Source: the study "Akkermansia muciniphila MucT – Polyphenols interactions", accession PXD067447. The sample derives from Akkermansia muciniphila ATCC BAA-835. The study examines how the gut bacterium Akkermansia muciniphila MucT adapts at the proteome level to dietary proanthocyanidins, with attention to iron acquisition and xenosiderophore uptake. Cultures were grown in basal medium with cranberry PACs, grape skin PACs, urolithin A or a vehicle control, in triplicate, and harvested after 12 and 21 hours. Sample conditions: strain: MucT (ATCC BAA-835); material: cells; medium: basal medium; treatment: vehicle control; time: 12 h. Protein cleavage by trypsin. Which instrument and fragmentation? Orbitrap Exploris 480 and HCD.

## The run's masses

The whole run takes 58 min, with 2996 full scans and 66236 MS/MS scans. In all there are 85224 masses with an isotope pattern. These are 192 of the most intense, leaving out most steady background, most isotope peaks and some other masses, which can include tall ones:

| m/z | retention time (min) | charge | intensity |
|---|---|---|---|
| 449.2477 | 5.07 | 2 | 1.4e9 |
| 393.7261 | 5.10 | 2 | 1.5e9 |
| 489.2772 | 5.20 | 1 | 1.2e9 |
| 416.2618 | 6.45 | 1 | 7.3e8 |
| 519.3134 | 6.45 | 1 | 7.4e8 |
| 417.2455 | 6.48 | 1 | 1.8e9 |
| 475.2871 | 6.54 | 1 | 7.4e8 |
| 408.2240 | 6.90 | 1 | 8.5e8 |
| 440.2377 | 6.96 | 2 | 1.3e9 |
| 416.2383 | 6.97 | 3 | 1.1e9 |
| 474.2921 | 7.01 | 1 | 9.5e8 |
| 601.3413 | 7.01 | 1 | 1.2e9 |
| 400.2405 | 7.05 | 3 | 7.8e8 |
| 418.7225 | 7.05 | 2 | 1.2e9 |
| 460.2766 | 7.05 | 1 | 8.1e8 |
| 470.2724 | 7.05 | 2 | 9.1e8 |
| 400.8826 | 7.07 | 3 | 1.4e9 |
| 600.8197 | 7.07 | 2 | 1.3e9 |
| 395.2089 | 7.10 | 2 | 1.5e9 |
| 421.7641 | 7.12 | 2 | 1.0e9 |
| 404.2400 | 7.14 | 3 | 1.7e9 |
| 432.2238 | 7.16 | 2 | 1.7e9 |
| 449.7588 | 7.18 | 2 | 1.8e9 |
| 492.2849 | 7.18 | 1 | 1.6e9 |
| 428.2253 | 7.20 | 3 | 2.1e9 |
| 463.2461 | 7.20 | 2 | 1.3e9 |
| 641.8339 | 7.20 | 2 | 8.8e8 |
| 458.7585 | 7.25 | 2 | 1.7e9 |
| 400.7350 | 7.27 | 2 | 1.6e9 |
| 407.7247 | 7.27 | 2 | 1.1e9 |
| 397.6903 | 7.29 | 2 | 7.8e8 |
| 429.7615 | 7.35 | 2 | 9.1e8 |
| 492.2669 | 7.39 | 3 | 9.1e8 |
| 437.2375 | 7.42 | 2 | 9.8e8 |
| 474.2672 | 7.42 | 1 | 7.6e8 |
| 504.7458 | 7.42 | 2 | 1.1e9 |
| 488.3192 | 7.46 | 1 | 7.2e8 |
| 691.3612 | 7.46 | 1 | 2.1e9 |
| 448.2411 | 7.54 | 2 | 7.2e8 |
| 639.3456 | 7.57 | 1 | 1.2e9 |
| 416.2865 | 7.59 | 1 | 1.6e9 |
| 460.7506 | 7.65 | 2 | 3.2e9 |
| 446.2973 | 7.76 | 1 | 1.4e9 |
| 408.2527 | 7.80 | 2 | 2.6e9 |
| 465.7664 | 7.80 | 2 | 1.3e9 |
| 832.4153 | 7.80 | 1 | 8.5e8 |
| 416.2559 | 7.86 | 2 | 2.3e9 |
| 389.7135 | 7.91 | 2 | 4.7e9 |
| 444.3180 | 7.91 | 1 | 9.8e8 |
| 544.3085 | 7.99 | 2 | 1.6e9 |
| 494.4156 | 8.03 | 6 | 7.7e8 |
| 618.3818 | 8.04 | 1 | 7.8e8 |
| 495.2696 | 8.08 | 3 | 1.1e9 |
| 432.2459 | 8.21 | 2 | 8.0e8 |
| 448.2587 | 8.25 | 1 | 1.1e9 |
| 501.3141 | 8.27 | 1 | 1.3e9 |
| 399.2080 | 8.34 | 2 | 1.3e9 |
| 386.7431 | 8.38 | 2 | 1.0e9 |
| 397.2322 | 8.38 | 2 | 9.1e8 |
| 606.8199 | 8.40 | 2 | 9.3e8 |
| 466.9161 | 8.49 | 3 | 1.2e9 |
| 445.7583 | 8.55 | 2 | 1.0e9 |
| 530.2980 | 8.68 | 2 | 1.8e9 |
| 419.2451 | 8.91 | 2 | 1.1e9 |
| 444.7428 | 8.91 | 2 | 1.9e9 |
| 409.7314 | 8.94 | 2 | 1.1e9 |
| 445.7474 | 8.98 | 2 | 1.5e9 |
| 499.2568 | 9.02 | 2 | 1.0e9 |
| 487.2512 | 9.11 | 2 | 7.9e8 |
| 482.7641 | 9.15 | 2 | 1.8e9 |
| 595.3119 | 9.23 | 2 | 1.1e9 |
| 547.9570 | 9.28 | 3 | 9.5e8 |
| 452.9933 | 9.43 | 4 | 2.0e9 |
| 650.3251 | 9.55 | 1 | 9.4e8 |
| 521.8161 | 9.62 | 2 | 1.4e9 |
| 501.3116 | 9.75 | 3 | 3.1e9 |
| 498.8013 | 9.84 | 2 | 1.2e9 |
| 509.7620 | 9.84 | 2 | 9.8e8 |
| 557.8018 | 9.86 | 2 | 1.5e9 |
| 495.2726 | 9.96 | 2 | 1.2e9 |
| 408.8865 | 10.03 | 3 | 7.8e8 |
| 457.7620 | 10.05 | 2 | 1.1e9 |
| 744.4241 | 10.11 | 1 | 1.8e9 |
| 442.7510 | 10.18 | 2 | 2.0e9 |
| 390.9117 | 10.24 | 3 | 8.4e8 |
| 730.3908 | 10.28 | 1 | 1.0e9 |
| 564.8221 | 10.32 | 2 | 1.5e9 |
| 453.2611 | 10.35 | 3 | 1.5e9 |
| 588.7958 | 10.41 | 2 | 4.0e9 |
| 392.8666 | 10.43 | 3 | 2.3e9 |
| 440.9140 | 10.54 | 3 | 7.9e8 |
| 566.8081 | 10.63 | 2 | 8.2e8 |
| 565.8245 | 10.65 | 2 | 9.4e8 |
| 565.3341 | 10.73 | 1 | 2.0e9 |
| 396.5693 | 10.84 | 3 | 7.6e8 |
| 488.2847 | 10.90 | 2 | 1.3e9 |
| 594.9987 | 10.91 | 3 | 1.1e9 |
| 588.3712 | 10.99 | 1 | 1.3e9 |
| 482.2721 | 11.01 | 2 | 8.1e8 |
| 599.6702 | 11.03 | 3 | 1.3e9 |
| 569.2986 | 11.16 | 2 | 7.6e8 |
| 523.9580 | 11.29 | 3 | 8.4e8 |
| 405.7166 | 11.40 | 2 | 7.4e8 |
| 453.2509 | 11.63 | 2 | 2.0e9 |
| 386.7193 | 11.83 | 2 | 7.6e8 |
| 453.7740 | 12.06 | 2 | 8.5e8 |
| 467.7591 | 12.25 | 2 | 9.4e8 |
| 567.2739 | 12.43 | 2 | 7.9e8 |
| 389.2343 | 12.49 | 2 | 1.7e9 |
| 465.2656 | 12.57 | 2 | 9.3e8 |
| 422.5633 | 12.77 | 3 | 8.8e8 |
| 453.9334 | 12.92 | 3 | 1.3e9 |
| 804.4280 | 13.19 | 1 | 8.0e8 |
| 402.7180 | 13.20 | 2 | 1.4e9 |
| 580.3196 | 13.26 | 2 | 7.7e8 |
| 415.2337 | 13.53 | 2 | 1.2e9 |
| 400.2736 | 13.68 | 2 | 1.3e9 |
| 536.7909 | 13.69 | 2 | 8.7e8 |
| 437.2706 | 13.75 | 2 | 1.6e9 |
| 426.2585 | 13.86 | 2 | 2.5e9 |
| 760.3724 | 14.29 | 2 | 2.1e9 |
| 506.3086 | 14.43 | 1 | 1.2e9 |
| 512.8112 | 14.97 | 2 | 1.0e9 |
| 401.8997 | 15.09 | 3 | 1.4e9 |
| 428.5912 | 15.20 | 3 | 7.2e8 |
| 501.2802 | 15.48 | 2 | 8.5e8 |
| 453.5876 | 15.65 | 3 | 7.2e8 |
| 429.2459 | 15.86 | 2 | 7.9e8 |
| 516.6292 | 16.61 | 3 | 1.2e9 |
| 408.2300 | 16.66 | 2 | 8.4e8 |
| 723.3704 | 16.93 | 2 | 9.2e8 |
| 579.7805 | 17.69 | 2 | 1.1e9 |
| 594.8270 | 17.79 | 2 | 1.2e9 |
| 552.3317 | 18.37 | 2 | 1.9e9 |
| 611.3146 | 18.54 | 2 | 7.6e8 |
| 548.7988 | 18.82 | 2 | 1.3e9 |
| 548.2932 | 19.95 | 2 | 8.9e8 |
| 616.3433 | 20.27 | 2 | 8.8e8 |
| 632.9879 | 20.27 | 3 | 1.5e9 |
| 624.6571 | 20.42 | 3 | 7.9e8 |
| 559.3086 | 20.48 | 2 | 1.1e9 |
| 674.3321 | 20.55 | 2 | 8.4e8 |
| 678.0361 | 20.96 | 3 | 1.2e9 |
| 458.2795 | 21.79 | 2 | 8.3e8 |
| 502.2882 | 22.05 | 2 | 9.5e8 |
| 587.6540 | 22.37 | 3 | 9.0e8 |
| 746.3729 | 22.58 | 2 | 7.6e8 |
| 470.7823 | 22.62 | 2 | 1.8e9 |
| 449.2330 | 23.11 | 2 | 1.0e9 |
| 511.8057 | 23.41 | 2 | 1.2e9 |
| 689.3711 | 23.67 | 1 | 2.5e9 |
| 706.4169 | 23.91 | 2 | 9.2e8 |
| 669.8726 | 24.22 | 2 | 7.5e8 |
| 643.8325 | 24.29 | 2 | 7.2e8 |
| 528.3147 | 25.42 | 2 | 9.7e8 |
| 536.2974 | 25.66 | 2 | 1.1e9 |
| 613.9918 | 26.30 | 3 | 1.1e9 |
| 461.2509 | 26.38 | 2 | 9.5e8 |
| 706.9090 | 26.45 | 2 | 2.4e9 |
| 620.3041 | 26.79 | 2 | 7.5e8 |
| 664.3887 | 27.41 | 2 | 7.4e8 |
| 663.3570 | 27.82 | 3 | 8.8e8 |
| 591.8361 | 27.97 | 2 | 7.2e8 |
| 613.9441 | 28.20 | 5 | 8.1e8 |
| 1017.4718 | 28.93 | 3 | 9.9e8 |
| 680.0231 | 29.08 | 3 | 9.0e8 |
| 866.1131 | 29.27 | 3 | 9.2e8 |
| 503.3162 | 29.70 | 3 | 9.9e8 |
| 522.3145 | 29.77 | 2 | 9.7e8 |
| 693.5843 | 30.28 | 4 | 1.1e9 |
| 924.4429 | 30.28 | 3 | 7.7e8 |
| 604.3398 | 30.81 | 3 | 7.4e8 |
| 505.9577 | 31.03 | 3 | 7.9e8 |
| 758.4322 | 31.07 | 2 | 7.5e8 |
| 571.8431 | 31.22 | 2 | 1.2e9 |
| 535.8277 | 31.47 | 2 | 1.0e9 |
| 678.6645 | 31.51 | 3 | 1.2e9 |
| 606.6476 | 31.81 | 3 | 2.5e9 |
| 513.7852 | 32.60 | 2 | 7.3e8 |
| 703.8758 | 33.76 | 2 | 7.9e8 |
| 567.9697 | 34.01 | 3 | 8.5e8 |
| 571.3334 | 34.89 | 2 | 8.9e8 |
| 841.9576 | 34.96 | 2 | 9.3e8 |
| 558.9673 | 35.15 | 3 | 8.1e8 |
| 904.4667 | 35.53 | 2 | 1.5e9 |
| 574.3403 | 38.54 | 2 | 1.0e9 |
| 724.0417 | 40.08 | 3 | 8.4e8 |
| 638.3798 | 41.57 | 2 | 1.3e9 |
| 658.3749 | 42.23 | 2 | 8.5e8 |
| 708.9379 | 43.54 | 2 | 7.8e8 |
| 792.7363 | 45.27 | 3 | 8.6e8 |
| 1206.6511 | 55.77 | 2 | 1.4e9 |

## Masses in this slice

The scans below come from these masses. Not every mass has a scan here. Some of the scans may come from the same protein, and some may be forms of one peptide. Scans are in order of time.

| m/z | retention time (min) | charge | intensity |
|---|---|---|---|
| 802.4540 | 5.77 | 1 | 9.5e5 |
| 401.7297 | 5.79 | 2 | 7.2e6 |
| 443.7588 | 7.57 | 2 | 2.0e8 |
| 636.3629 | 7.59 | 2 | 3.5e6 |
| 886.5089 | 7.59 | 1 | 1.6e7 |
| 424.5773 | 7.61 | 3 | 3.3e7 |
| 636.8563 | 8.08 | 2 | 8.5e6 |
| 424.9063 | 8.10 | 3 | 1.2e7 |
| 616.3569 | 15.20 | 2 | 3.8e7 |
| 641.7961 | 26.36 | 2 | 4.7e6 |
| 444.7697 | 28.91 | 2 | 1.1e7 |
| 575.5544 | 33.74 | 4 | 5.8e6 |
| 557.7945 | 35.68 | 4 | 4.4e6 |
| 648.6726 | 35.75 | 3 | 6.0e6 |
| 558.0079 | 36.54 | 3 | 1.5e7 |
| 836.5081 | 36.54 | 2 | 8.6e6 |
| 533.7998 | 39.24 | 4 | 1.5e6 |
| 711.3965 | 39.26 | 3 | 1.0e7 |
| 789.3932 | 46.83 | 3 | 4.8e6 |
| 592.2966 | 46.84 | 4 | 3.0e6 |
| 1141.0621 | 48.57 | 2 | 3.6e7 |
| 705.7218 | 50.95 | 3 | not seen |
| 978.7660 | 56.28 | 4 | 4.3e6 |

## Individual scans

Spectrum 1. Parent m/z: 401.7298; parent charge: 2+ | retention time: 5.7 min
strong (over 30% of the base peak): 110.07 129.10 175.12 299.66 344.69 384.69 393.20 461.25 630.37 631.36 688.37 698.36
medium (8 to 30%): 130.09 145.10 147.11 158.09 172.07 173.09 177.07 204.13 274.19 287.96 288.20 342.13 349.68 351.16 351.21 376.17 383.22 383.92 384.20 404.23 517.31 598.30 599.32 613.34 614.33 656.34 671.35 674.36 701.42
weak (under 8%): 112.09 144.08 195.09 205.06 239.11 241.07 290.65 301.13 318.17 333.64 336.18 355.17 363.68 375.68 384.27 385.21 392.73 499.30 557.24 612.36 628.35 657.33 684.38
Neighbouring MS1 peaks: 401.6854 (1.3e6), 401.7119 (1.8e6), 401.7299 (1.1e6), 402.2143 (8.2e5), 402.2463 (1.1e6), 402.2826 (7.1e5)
Fragment ions: [(147.11, "y_1 +K"), (204.13, "y_2 +G"), (318.17, "y_3 +N"), (630.37, "y_6 +GRV"), (701.42, "y_7 +A"), (351.21, "y_7++"), (173.09, "b_2 +TA"), (599.32, "b_6"), (656.34, "b_7 +G"), (129.10, "y_1-H2O"), (130.09, "y_1-NH3"), (613.34, "y_6-NH3"), (684.38, "y_7-NH3"), (145.10, "a_2"), (392.73, "precursor-H2O++"), (112.09, "R-NH3 immonium")]
Sequence: TAGRVNGK [confident, 99%]
Probably co-isolated: TCHGTGAR (2+), giving y_1 175.12, b_2 205.06, b_3 342.13, y_4 404.23, y_5 461.25, y_6 598.30

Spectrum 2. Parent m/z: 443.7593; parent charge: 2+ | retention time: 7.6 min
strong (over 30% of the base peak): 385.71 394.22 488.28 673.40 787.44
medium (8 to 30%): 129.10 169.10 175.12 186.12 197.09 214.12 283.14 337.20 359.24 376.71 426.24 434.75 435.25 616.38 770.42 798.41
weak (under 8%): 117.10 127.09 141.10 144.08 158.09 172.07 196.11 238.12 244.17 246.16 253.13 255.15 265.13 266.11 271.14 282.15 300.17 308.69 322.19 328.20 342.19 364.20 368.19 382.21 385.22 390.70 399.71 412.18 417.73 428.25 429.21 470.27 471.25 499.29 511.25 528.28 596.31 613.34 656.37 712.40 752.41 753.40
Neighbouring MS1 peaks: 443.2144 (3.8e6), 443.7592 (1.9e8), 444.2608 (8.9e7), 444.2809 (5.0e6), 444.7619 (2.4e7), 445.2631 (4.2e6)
Fragment ions: [(175.12, "y_1 +R"), (246.16, "y_2 +A"), (359.24, "y_3 +L"), (488.28, "y_4 +E"), (616.38, "y_5 +K"), (308.69, "y_5++"), (673.40, "y_6 +G"), (337.20, "y_6++"), (787.44, "y_7 +N"), (394.22, "y_7++"), (214.12, "b_2 +VN"), (271.14, "b_3 +G"), (528.28, "b_5 +KE"), (712.40, "b_7 +LA"), (158.09, "y_1-NH3"), (470.27, "y_4-H2O"), (471.25, "y_4-NH3"), (656.37, "y_6-NH3"), (328.20, "y_6-H2O++"), (770.42, "y_7-NH3"), (385.22, "y_7-H2O++"), (385.71, "y_7-NH3++"), (196.11, "b_2-H2O"), (197.09, "b_2-NH3"), (253.13, "b_3-H2O"), (382.21, "b_4-NH3"), (511.25, "b_5-NH3"), (186.12, "a_2"), (434.75, "precursor-H2O++"), (435.25, "precursor-NH3++"), (144.08, "internal-NG-CO"), (172.07, "internal-NG"), (428.25, "internal-GKEL"), (429.21, "internal-NGKE")]
Sequence: VNGKELAR [confident, 99%]

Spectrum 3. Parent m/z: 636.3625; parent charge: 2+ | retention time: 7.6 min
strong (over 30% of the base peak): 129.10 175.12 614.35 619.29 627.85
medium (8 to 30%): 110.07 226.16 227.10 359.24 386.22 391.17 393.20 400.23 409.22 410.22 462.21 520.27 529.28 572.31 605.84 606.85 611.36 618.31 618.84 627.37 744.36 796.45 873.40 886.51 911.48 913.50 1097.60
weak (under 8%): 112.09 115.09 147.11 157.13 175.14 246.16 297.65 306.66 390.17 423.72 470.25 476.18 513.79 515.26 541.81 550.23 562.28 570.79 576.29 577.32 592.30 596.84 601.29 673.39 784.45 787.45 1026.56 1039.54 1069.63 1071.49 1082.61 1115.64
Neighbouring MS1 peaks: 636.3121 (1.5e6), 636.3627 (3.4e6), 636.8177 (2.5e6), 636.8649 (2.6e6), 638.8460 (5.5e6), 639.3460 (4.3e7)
Relative to scan 2, this peptide measures about 385.21 Da heavier. The peaks in common include that scan's y_1, y_2, y_3, y_6 and y_7. Moved by the same mass: that scan's b_5 to 913.50 (b_9 here), b_7 to 1097.60 (b_11 here).
Fragment ions: [(175.12, "y_1 +R"), (246.16, "y_2 +A"), (359.24, "y_3 +L"), (673.39, "y_6 +GKE"), (787.45, "y_7 +N"), (886.51, "y_8 +V"), (386.22, "b_4"), (784.45, "b_8"), (913.50, "b_9 +E"), (1026.56, "b_10 +L"), (513.79, "b_10++"), (1097.60, "b_11 +A"), (1082.61, "y_10-NH3"), (541.81, "y_10-NH3++"), (577.32, "y_11-NH3++"), (627.37, "precursor-H2O++"), (627.85, "precursor-NH3++"), (112.09, "R-NH3 immonium")]
Sequence: TAGRVNGKELAR [confident, 99%]
Probably co-isolated: ALSSRNDEPQR (2+), giving y_3 400.23, y_4 529.28, b_7 744.36, b_8 873.40

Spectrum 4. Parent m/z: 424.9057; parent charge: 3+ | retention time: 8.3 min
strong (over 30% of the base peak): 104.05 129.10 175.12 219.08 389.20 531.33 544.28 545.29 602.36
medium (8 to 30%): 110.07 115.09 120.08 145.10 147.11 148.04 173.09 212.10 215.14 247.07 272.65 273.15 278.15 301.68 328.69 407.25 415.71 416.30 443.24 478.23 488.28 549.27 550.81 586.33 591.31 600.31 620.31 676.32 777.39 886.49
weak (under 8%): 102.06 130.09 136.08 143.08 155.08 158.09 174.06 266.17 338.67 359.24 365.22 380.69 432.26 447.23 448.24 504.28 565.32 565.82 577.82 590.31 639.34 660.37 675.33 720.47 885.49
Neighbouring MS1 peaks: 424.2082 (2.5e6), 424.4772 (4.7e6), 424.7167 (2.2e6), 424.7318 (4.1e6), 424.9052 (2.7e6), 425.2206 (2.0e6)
Against scan 2, this peptide measures about 386.19 Da heavier. The peaks in common include scan 2's y_1, y_3 and y_4. Moved by the same mass: scan 2's b_2 to 600.31 (b_6 here).
Fragment ions: [(175.12, "y_1 +R"), (359.24, "y_3 +LA"), (488.28, "y_4 +E"), (550.81, "y_10++"), (586.33, "y_11++ +A"), (173.09, "b_2 +TA"), (600.31, "b_6"), (158.09, "y_1-NH3"), (328.69, "y_6-NH3++"), (577.82, "y_11-NH3++"), (155.08, "b_2-H2O"), (212.10, "b_3-H2O"), (145.10, "a_2"), (102.06, "E immonium")]
Sequence: TAGRVN[Deamidated]GKELAR [probable, 95%]

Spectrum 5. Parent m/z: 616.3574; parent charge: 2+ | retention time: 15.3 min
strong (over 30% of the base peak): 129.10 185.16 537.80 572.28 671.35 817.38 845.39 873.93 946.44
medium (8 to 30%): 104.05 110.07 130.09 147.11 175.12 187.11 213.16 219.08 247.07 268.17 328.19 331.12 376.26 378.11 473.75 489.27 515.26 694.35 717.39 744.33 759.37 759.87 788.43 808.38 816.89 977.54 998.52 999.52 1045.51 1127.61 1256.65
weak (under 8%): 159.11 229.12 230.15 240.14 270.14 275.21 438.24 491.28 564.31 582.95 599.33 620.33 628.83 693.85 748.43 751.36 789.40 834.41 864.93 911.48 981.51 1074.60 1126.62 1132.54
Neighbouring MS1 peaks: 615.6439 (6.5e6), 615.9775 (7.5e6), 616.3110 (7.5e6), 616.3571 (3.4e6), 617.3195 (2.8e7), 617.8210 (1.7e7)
Fragment ions: nothing assigned
Sequence: unassigned
Some peaks fit a peptide that may have been co-isolated: VLDMMEKSYKEDTKK (3+), giving y_1 147.11, b_2 213.16, y_2 275.21, b_3 328.19, y_3 376.26, y_4 491.28, y_5 620.33, y_6 748.43, y_7 911.48, y_8 998.52, y_9 1126.62

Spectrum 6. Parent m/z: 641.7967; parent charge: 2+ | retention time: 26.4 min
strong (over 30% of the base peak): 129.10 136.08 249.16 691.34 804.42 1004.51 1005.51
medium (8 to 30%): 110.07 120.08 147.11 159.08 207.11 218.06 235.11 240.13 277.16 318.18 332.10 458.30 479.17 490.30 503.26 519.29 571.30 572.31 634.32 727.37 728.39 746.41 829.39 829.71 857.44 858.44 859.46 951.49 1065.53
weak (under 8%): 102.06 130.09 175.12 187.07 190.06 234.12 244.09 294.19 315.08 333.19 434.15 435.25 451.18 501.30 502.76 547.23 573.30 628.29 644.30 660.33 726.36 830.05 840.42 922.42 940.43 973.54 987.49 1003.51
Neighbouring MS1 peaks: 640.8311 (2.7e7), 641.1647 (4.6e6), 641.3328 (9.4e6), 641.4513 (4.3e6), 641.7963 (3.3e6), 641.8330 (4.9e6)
Fragment ions: [(175.12, "y_1 +R"), (333.19, "y_3 +TG"), (519.29, "y_5 +SV"), (634.32, "y_6 +D"), (691.34, "y_7 +G"), (804.42, "y_8 +L"), (951.49, "y_9 +F"), (1065.53, "y_10 +N"), (218.06, "b_2 +NC"), (332.10, "b_3 +N"), (479.17, "b_4 +F"), (315.08, "b_3-NH3"), (190.06, "a_2"), (451.18, "a_4"), (120.08, "F immonium")]
Sequence: NCNFLGDSVTGR [confident, 99%]

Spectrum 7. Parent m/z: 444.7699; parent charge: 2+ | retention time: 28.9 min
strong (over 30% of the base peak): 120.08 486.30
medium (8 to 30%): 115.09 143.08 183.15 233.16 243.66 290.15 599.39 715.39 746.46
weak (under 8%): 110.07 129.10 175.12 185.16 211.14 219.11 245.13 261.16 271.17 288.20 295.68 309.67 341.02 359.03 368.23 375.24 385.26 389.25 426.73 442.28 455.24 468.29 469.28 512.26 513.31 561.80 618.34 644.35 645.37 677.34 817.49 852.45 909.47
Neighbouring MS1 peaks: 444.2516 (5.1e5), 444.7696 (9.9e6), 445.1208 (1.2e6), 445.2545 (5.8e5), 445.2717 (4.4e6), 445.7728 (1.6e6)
Fragment ions: [(175.12, "y_1 +R"), (288.20, "y_2 +L"), (389.25, "y_3 +T"), (486.30, "y_4 +P"), (243.66, "y_4++"), (599.39, "y_5 +I"), (746.46, "y_6 +F"), (817.49, "y_7 +A"), (143.08, "b_2 +AA"), (290.15, "b_3 +F"), (271.17, "y_2-NH3"), (468.29, "y_4-H2O"), (469.28, "y_4-NH3"), (115.09, "a_2"), (183.15, "internal-IP-CO"), (211.14, "internal-IP"), (219.11, "internal-AF"), (233.16, "internal-FI-CO"), (261.16, "internal-FI"), (120.08, "F immonium")]
Sequence: AAFIPTLR [confident, 99%]

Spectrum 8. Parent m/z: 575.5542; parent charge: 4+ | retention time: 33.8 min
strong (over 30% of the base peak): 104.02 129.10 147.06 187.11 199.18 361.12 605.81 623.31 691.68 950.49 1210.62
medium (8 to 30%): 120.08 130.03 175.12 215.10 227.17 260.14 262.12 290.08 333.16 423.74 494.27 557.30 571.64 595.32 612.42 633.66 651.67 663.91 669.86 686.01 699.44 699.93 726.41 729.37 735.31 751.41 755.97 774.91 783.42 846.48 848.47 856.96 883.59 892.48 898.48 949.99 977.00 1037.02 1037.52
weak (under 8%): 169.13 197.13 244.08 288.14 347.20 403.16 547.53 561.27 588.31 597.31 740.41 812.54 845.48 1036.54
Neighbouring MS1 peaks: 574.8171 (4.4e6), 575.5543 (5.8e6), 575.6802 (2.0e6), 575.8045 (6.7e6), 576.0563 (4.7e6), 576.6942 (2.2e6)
Fragment ions: [(175.12, "y_1 +R"), (347.20, "y_3 +TA"), (494.27, "y_4 +F"), (623.31, "y_5 +E"), (751.41, "y_6 +K"), (898.48, "y_7 +F"), (1210.62, "y_10 +PTN"), (605.81, "y_10++"), (669.86, "y_11++ +K"), (726.41, "y_12++ +L"), (783.42, "y_13++ +N"), (856.96, "y_14++ +F"), (571.64, "y_14+++"), (892.48, "y_15++ +A"), (595.32, "y_15+++"), (949.99, "y_16++ +D"), (633.66, "y_16+++"), (1037.02, "y_17++ +C[Propionamide]"), (691.68, "y_17+++"), (729.37, "y_18+++ +L"), (227.17, "b_2 +LL"), (977.00, "b_16++"), (651.67, "b_16+++"), (597.31, "y_10-NH3++"), (774.91, "y_13-NH3++"), (199.18, "a_2"), (260.14, "internal-LC[Propionamide]-CO"), (262.12, "internal-FN"), (288.14, "internal-LC[Propionamide]"), (290.08, "internal-C[Propionamide]D"), (333.16, "internal-AFN"), (361.12, "internal-C[Propionamide]DA"), (403.16, "internal-LC[Propionamide]D"), (120.08, "F immonium"), (950.49, "y_16++ iso1"), (1037.52, "y_17++ iso1")]
Sequence: LLC[Propionamide]DAFNLKPTNFKEFTAR [probable, 90%]

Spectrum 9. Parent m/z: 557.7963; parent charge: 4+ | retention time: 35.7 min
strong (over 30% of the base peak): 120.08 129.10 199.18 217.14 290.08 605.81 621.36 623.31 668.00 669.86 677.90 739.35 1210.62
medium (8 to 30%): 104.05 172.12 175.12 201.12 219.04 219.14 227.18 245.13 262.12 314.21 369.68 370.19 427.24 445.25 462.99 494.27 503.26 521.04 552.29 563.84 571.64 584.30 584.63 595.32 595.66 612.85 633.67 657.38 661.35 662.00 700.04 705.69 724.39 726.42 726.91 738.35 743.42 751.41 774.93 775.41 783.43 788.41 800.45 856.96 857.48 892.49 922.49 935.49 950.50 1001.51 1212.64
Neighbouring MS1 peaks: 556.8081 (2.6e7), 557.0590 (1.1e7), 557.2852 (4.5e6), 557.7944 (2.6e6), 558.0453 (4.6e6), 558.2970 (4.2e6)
Relative to scan 8, the neutral mass is about 71.03 Da lighter. Recurring here: scan 8's y_10++, y_11++, y_13++, y_14++, y_14+++, y_15++, y_15+++ and y_16+++. Moved by the same mass, divided by the ion's charge: that scan's y_17+++ to 668.00, y_18+++ to 705.69.
Fragment ions: [(175.12, "y_1 +R"), (494.27, "y_4 +FTA"), (623.31, "y_5 +E"), (751.41, "y_6 +K"), (1210.62, "y_10"), (605.81, "y_10++"), (669.86, "y_11++ +K"), (783.43, "y_13++ +NL"), (856.96, "y_14++ +F"), (571.64, "y_14+++"), (892.49, "y_15++ +A"), (595.32, "y_15+++"), (633.67, "y_16+++ +D"), (668.00, "y_17+++ +C"), (705.69, "y_18+++ +L"), (227.18, "b_2 +LL"), (661.35, "y_11-NH3++"), (199.18, "a_2"), (219.04, "internal-CD"), (262.12, "internal-FN"), (290.08, "internal-CDA"), (120.08, "F immonium"), (595.66, "y_15+++ iso1")]
Sequence: LLCDAFNLKPTNFKEFTAR [confident, 99%]

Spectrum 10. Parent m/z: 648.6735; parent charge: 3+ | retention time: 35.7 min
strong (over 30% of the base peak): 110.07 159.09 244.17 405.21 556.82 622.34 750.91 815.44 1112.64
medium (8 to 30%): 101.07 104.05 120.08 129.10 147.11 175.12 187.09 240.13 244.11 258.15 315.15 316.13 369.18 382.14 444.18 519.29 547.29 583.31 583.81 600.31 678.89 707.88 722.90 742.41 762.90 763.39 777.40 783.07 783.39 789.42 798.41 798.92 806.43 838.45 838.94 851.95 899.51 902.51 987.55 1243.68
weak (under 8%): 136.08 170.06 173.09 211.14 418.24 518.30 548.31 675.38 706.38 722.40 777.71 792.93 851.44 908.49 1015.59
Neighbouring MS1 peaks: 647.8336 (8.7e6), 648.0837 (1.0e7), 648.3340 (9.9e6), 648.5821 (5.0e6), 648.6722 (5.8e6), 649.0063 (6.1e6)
Fragment ions: [(175.12, "y_1 +R"), (418.24, "y_4 +TAA"), (547.29, "y_5 +E"), (675.38, "y_6 +K"), (789.42, "y_7 +N"), (902.51, "y_8 +I"), (1015.59, "y_9 +L"), (1112.64, "y_10 +P"), (556.82, "y_10++"), (1243.68, "y_11 +M"), (622.34, "y_11++"), (678.89, "y_12++ +L"), (722.40, "y_13++ +S"), (750.91, "y_14++ +G"), (815.44, "y_15++ +E"), (908.49, "y_16++ +W"), (315.15, "b_3 +AGW"), (444.18, "b_4 +E"), (548.31, "y_10-NH3++"), (742.41, "y_14-NH3++"), (806.43, "y_15-H2O++"), (101.07, "a_2"), (173.09, "internal-TA"), (211.14, "internal-PL"), (240.13, "internal-KE-H2O"), (244.11, "internal-GW"), (258.15, "internal-KE"), (104.05, "M immonium"), (159.09, "W immonium"), (722.90, "y_13++ iso1")]
Sequence: AGWEGSLMPLINKETAAR [confident, 99%]

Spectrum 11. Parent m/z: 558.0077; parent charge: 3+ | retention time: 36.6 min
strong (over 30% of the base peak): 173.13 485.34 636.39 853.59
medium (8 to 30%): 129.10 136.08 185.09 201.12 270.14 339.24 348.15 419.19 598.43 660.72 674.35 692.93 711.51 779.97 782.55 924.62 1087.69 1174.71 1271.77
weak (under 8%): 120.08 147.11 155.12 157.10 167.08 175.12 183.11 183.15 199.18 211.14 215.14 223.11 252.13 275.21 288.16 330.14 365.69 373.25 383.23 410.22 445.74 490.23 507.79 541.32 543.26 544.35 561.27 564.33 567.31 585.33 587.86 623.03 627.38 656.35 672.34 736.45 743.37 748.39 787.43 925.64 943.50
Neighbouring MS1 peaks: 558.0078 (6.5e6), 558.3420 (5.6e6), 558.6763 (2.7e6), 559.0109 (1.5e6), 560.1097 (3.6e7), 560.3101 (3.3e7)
Fragment ions: [(147.11, "y_1 +K"), (275.21, "y_2 +K"), (485.34, "y_4 +PL"), (598.43, "y_5 +I"), (711.51, "y_6 +L"), (782.55, "y_7 +A"), (853.59, "y_8 +A"), (924.62, "y_9 +A"), (1087.69, "y_10 +Y"), (544.35, "y_10++"), (1174.71, "y_11 +S"), (587.86, "y_11++"), (1271.77, "y_12 +P"), (636.39, "y_12++"), (692.93, "y_13++ +L"), (736.45, "y_14++ +S"), (779.97, "y_15++ +S"), (201.12, "b_2 +IS"), (288.16, "b_3 +S"), (585.33, "b_6 +LPS"), (748.39, "b_7 +Y"), (129.10, "y_1-H2O"), (627.38, "y_12-H2O++"), (183.11, "b_2-H2O"), (270.14, "b_3-H2O"), (383.23, "b_4-H2O"), (567.31, "b_6-H2O"), (173.13, "a_2"), (157.10, "internal-PS-CO"), (167.08, "internal-PS-H2O"), (183.15, "internal-LP-CO"), (185.09, "internal-PS"), (211.14, "internal-LP"), (330.14, "internal-PSY-H2O"), (339.24, "internal-PLK"), (348.15, "internal-PSY"), (419.19, "internal-PSYA"), (490.23, "internal-PSYAA"), (561.27, "internal-PSYAAA"), (136.08, "Y immonium")]
Sequence: ISSLPSYAAALIPLKK [confident, 99%]

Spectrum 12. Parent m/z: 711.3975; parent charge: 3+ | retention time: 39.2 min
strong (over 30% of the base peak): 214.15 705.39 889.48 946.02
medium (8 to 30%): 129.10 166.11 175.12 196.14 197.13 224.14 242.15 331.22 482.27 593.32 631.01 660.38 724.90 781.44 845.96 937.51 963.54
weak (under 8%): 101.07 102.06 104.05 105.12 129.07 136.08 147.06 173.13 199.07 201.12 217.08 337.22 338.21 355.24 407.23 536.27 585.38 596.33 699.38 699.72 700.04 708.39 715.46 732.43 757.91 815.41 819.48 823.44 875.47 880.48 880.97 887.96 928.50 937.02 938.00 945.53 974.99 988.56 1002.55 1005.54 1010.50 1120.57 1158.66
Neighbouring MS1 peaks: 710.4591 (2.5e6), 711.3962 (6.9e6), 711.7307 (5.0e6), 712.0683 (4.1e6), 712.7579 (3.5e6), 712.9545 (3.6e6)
Fragment ions: [(175.12, "y_1 +R"), (331.22, "y_2 +R"), (166.11, "y_2++"), (963.54, "y_8"), (482.27, "y_8++"), (596.33, "y_10++ +LD"), (660.38, "y_11++ +K"), (724.90, "y_12++ +E"), (781.44, "y_13++ +I"), (845.96, "y_14++ +E"), (889.48, "y_15++ +S"), (593.32, "y_15+++"), (946.02, "y_16++ +I"), (631.01, "y_16+++"), (1002.55, "y_17++ +I"), (242.15, "b_2 +QI"), (355.24, "b_3 +I"), (945.53, "y_8-H2O"), (880.48, "y_15-H2O++"), (880.97, "y_15-NH3++"), (937.02, "y_16-H2O++"), (937.51, "y_16-NH3++"), (224.14, "b_2-H2O"), (337.22, "b_3-H2O"), (338.21, "b_3-NH3"), (101.07, "a_1"), (214.15, "a_2"), (705.39, "precursor-H2O+++"), (129.07, "internal-GA"), (173.13, "internal-IS-CO"), (199.07, "internal-SE-H2O"), (201.12, "internal-IS"), (217.08, "internal-SE"), (102.06, "E immonium"), (136.08, "Y immonium")]
Sequence: QIISEIEKLDLYLGADRR [confident, 99%]

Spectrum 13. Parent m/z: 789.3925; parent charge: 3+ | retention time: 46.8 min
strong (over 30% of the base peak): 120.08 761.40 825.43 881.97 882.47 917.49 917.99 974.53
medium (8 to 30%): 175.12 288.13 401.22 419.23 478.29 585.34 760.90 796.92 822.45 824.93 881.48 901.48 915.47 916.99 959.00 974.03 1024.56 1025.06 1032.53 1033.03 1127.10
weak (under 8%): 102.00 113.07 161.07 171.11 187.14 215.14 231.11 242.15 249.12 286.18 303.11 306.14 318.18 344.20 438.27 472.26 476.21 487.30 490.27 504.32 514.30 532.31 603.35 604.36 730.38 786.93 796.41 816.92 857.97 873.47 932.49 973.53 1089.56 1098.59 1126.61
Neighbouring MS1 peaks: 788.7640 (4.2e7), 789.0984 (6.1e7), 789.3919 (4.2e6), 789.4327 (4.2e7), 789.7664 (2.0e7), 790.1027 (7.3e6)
Fragment ions: [(175.12, "y_1 +R"), (730.38, "y_12++"), (786.93, "y_13++ +L"), (822.45, "y_14++ +A"), (857.97, "y_15++ +A"), (901.48, "y_16++ +S"), (959.00, "y_17++ +D"), (1032.53, "y_18++ +F"), (1089.56, "y_19++ +N"), (303.11, "b_3 +GMN"), (161.07, "a_2"), (120.08, "F immonium"), (1033.03, "y_18++ iso1")]
Sequence: GMNFDSAALELFIHRVSESSR [probable, 90%]

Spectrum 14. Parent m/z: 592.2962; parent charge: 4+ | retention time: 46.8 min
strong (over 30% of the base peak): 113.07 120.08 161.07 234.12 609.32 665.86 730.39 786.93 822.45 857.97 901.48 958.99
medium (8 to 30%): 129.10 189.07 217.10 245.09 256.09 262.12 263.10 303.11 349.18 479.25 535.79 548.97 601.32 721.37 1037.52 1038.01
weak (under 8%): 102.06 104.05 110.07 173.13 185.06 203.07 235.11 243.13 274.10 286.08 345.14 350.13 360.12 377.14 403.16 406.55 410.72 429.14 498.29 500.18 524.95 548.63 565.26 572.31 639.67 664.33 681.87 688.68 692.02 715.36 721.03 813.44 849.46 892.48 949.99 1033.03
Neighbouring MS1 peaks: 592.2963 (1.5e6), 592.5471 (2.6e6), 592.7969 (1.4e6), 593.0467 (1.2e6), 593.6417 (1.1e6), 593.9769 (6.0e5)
The same neutral mass as scan 13, at another charge and at about the same time. The peaks in common include that scan's b_3, y_12++, y_13++, y_14++, y_15++, y_16++ and y_17++.
Fragment ions: [(349.18, "y_3 +SSR"), (565.26, "y_5 +SE"), (664.33, "y_6 +V"), (410.72, "y_7++ +R"), (479.25, "y_8++ +H"), (535.79, "y_9++ +I"), (609.32, "y_10++ +F"), (406.55, "y_10+++"), (665.86, "y_11++ +L"), (730.39, "y_12++ +E"), (786.93, "y_13++ +L"), (524.95, "y_13+++"), (822.45, "y_14++ +A"), (548.63, "y_14+++"), (857.97, "y_15++ +A"), (572.31, "y_15+++"), (901.48, "y_16++ +S"), (601.32, "y_16+++"), (958.99, "y_17++ +D"), (639.67, "y_17+++"), (688.68, "y_18+++ +F"), (189.07, "b_2 +GM"), (303.11, "b_3 +N"), (721.37, "y_12-H2O++"), (813.44, "y_14-H2O++"), (849.46, "y_15-NH3++"), (892.48, "y_16-H2O++"), (949.99, "y_17-H2O++"), (286.08, "b_3-NH3"), (161.07, "a_2"), (185.06, "internal-DS-H2O"), (203.07, "internal-DS"), (234.12, "internal-NF-CO"), (235.11, "internal-FD-CO"), (243.13, "internal-LE"), (256.09, "internal-DSA-H2O"), (262.12, "internal-NF"), (263.10, "internal-FD"), (274.10, "internal-DSA"), (345.14, "internal-DSAA"), (350.13, "internal-FDS"), (377.14, "internal-NFD"), (102.06, "E immonium"), (104.05, "M immonium"), (110.07, "H immonium"), (120.08, "F immonium"), (548.97, "y_14+++ iso1")]
Sequence: GMNFDSAALELFIHRVSESSR [confident, 99%]

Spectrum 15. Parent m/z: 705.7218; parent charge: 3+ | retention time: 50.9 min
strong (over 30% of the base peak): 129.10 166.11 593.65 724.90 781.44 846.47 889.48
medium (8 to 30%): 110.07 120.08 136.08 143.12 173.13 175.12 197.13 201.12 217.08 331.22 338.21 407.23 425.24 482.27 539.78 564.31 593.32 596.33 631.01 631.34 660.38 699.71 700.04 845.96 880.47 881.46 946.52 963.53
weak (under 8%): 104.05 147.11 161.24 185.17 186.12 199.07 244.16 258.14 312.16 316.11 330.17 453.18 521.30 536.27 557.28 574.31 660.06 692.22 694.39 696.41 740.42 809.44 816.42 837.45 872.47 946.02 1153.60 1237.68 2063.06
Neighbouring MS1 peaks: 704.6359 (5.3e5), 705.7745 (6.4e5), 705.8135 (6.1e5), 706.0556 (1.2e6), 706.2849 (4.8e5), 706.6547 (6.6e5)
Against scan 12, this peptide measures about 17.03 Da lighter. Shared peaks include scan 12's y_11++, y_12++, y_13++, y_14++, y_15++, y_15+++, y_16++ and y_16+++. Moved by the same mass: scan 12's b_3 to 338.21.
Fragment ions: [(175.12, "y_1 +R"), (331.22, "y_2 +R"), (166.11, "y_2++"), (574.31, "y_5 +GAD"), (963.53, "y_8 +LYL"), (482.27, "y_8++"), (539.78, "y_9++ +D"), (596.33, "y_10++ +L"), (660.38, "y_11++ +K"), (724.90, "y_12++ +E"), (781.44, "y_13++ +I"), (845.96, "y_14++ +E"), (889.48, "y_15++ +S"), (593.32, "y_15+++"), (946.02, "y_16++ +I"), (631.01, "y_16+++"), (338.21, "b_3 +[Gln->pyro-Glu]-QII"), (425.24, "b_4 +S"), (557.28, "y_5-NH3"), (946.52, "y_8-NH3"), (837.45, "y_14-NH3++"), (880.47, "y_15-H2O++"), (407.23, "b_4-H2O"), (536.27, "b_5-H2O"), (197.13, "a_2"), (699.71, "precursor-H2O+++"), (700.04, "precursor-NH3+++"), (173.13, "internal-IS-CO"), (199.07, "internal-SE-H2O"), (201.12, "internal-IS"), (217.08, "internal-SE"), (258.14, "internal-EK"), (312.16, "internal-ISE-H2O"), (330.17, "internal-ISE"), (136.08, "Y immonium"), (593.65, "y_15+++ iso1"), (631.34, "y_16+++ iso1"), (846.47, "y_14++ iso1")]
Sequence: [Gln->pyro-Glu]-QIISEIEKLDLYLGADRR [confident, 99%]

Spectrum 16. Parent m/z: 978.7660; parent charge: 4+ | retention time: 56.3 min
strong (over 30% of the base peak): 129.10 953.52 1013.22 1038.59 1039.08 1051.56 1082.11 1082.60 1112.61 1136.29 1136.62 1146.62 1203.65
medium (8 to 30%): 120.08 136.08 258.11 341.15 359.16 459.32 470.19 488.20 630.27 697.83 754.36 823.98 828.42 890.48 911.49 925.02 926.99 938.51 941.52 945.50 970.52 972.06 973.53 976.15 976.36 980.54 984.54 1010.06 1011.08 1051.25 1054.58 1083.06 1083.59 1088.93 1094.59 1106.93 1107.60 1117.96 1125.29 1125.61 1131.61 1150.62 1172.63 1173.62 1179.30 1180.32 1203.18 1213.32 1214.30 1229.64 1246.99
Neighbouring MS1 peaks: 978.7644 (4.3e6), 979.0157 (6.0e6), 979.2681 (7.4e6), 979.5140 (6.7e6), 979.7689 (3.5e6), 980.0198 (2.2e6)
Fragment ions: [(459.32, "y_3 +KRR"), (823.98, "y_14++"), (925.02, "y_16++ +SD"), (953.52, "y_17++ +G"), (1010.06, "y_18++ +L"), (1038.59, "y_19++ +G"), (1146.62, "y_21++ +ES"), (1203.18, "y_22++ +L"), (1051.25, "y_28+++"), (1088.93, "y_29+++ +L"), (1112.61, "y_30+++ +A"), (1136.29, "y_31+++ +A"), (1179.30, "y_32+++ +E"), (697.83, "b_13++"), (754.36, "b_14++ +L"), (258.11, "b_3-H2O"), (359.16, "b_4-H2O"), (488.20, "b_5-H2O"), (630.27, "b_7-H2O"), (120.08, "F immonium"), (1136.62, "y_31+++ iso1")]
Sequence: SSTTEAALDSFRQLLESGLGSDVLLLISASEFDKRR [probable, 90%]

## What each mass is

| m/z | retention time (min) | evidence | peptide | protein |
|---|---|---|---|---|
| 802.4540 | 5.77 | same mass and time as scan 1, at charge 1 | TAGRVNGK | GatB/YqeY domain protein (B2ULC3) |
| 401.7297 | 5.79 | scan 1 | TAGRVNGK | GatB/YqeY domain protein (B2ULC3) |
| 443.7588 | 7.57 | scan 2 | VNGKELAR | GatB/YqeY domain protein (B2ULC3) |
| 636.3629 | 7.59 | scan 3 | TAGRVNGKELAR | GatB/YqeY domain protein (B2ULC3) |
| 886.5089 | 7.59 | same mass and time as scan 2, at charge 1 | VNGKELAR | GatB/YqeY domain protein (B2ULC3) |
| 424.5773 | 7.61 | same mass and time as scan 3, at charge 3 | TAGRVNGKELAR | GatB/YqeY domain protein (B2ULC3) |
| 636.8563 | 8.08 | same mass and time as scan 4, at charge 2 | TAGRVN[Deamidated]GKELAR | GatB/YqeY domain protein (B2ULC3) |
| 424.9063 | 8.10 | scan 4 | TAGRVN[Deamidated]GKELAR | GatB/YqeY domain protein (B2ULC3) |
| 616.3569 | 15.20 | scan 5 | unknown | - |
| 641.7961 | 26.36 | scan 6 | NCNFLGDSVTGR | DNA polymerase III, delta subunit (B2UQA9) |
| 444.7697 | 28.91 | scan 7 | AAFIPTLR | DNA polymerase III, delta subunit (B2UQA9) |
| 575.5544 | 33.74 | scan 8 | LLC[Propionamide]DAFNLKPTNFKEFTAR | DNA polymerase III, delta subunit (B2UQA9) |
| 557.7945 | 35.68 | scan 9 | LLCDAFNLKPTNFKEFTAR | DNA polymerase III, delta subunit (B2UQA9) |
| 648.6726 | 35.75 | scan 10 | AGWEGSLMPLINKETAAR | DNA polymerase III, delta subunit (B2UQA9) |
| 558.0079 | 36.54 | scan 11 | ISSLPSYAAALIPLKK | DNA polymerase III, delta subunit (B2UQA9) |
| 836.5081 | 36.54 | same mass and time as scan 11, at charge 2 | ISSLPSYAAALIPLKK | DNA polymerase III, delta subunit (B2UQA9) |
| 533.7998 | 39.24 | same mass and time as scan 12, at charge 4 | QIISEIEKLDLYLGADRR | DNA polymerase III, delta subunit (B2UQA9) |
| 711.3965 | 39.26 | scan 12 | QIISEIEKLDLYLGADRR | DNA polymerase III, delta subunit (B2UQA9) |
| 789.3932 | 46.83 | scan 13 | GMNFDSAALELFIHRVSESSR | DNA polymerase III, delta subunit (B2UQA9) |
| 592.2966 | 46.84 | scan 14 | GMNFDSAALELFIHRVSESSR | DNA polymerase III, delta subunit (B2UQA9) |
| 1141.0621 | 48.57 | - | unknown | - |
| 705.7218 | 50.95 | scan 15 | [Gln->pyro-Glu]-QIISEIEKLDLYLGADRR | DNA polymerase III, delta subunit (B2UQA9) |
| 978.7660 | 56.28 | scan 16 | SSTTEAALDSFRQLLESGLGSDVLLLISASEFDKRR | DNA polymerase III, delta subunit (B2UQA9) |

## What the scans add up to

- Scans 1, 2, 3 and 4: 3 peptides of GatB/YqeY domain protein (Amuc_0067, B2ULC3). These scans cover residues 140-151 of its 158 residues.
- Scans 6, 7, 8, 9, 10, 11, 12, 13, 14, 15 and 16: 8 peptides of DNA polymerase III, delta subunit (Amuc_0811, B2UQA9). These scans cover residues 101-148, 171-227, 281-288 and 295-329 of its 387 residues.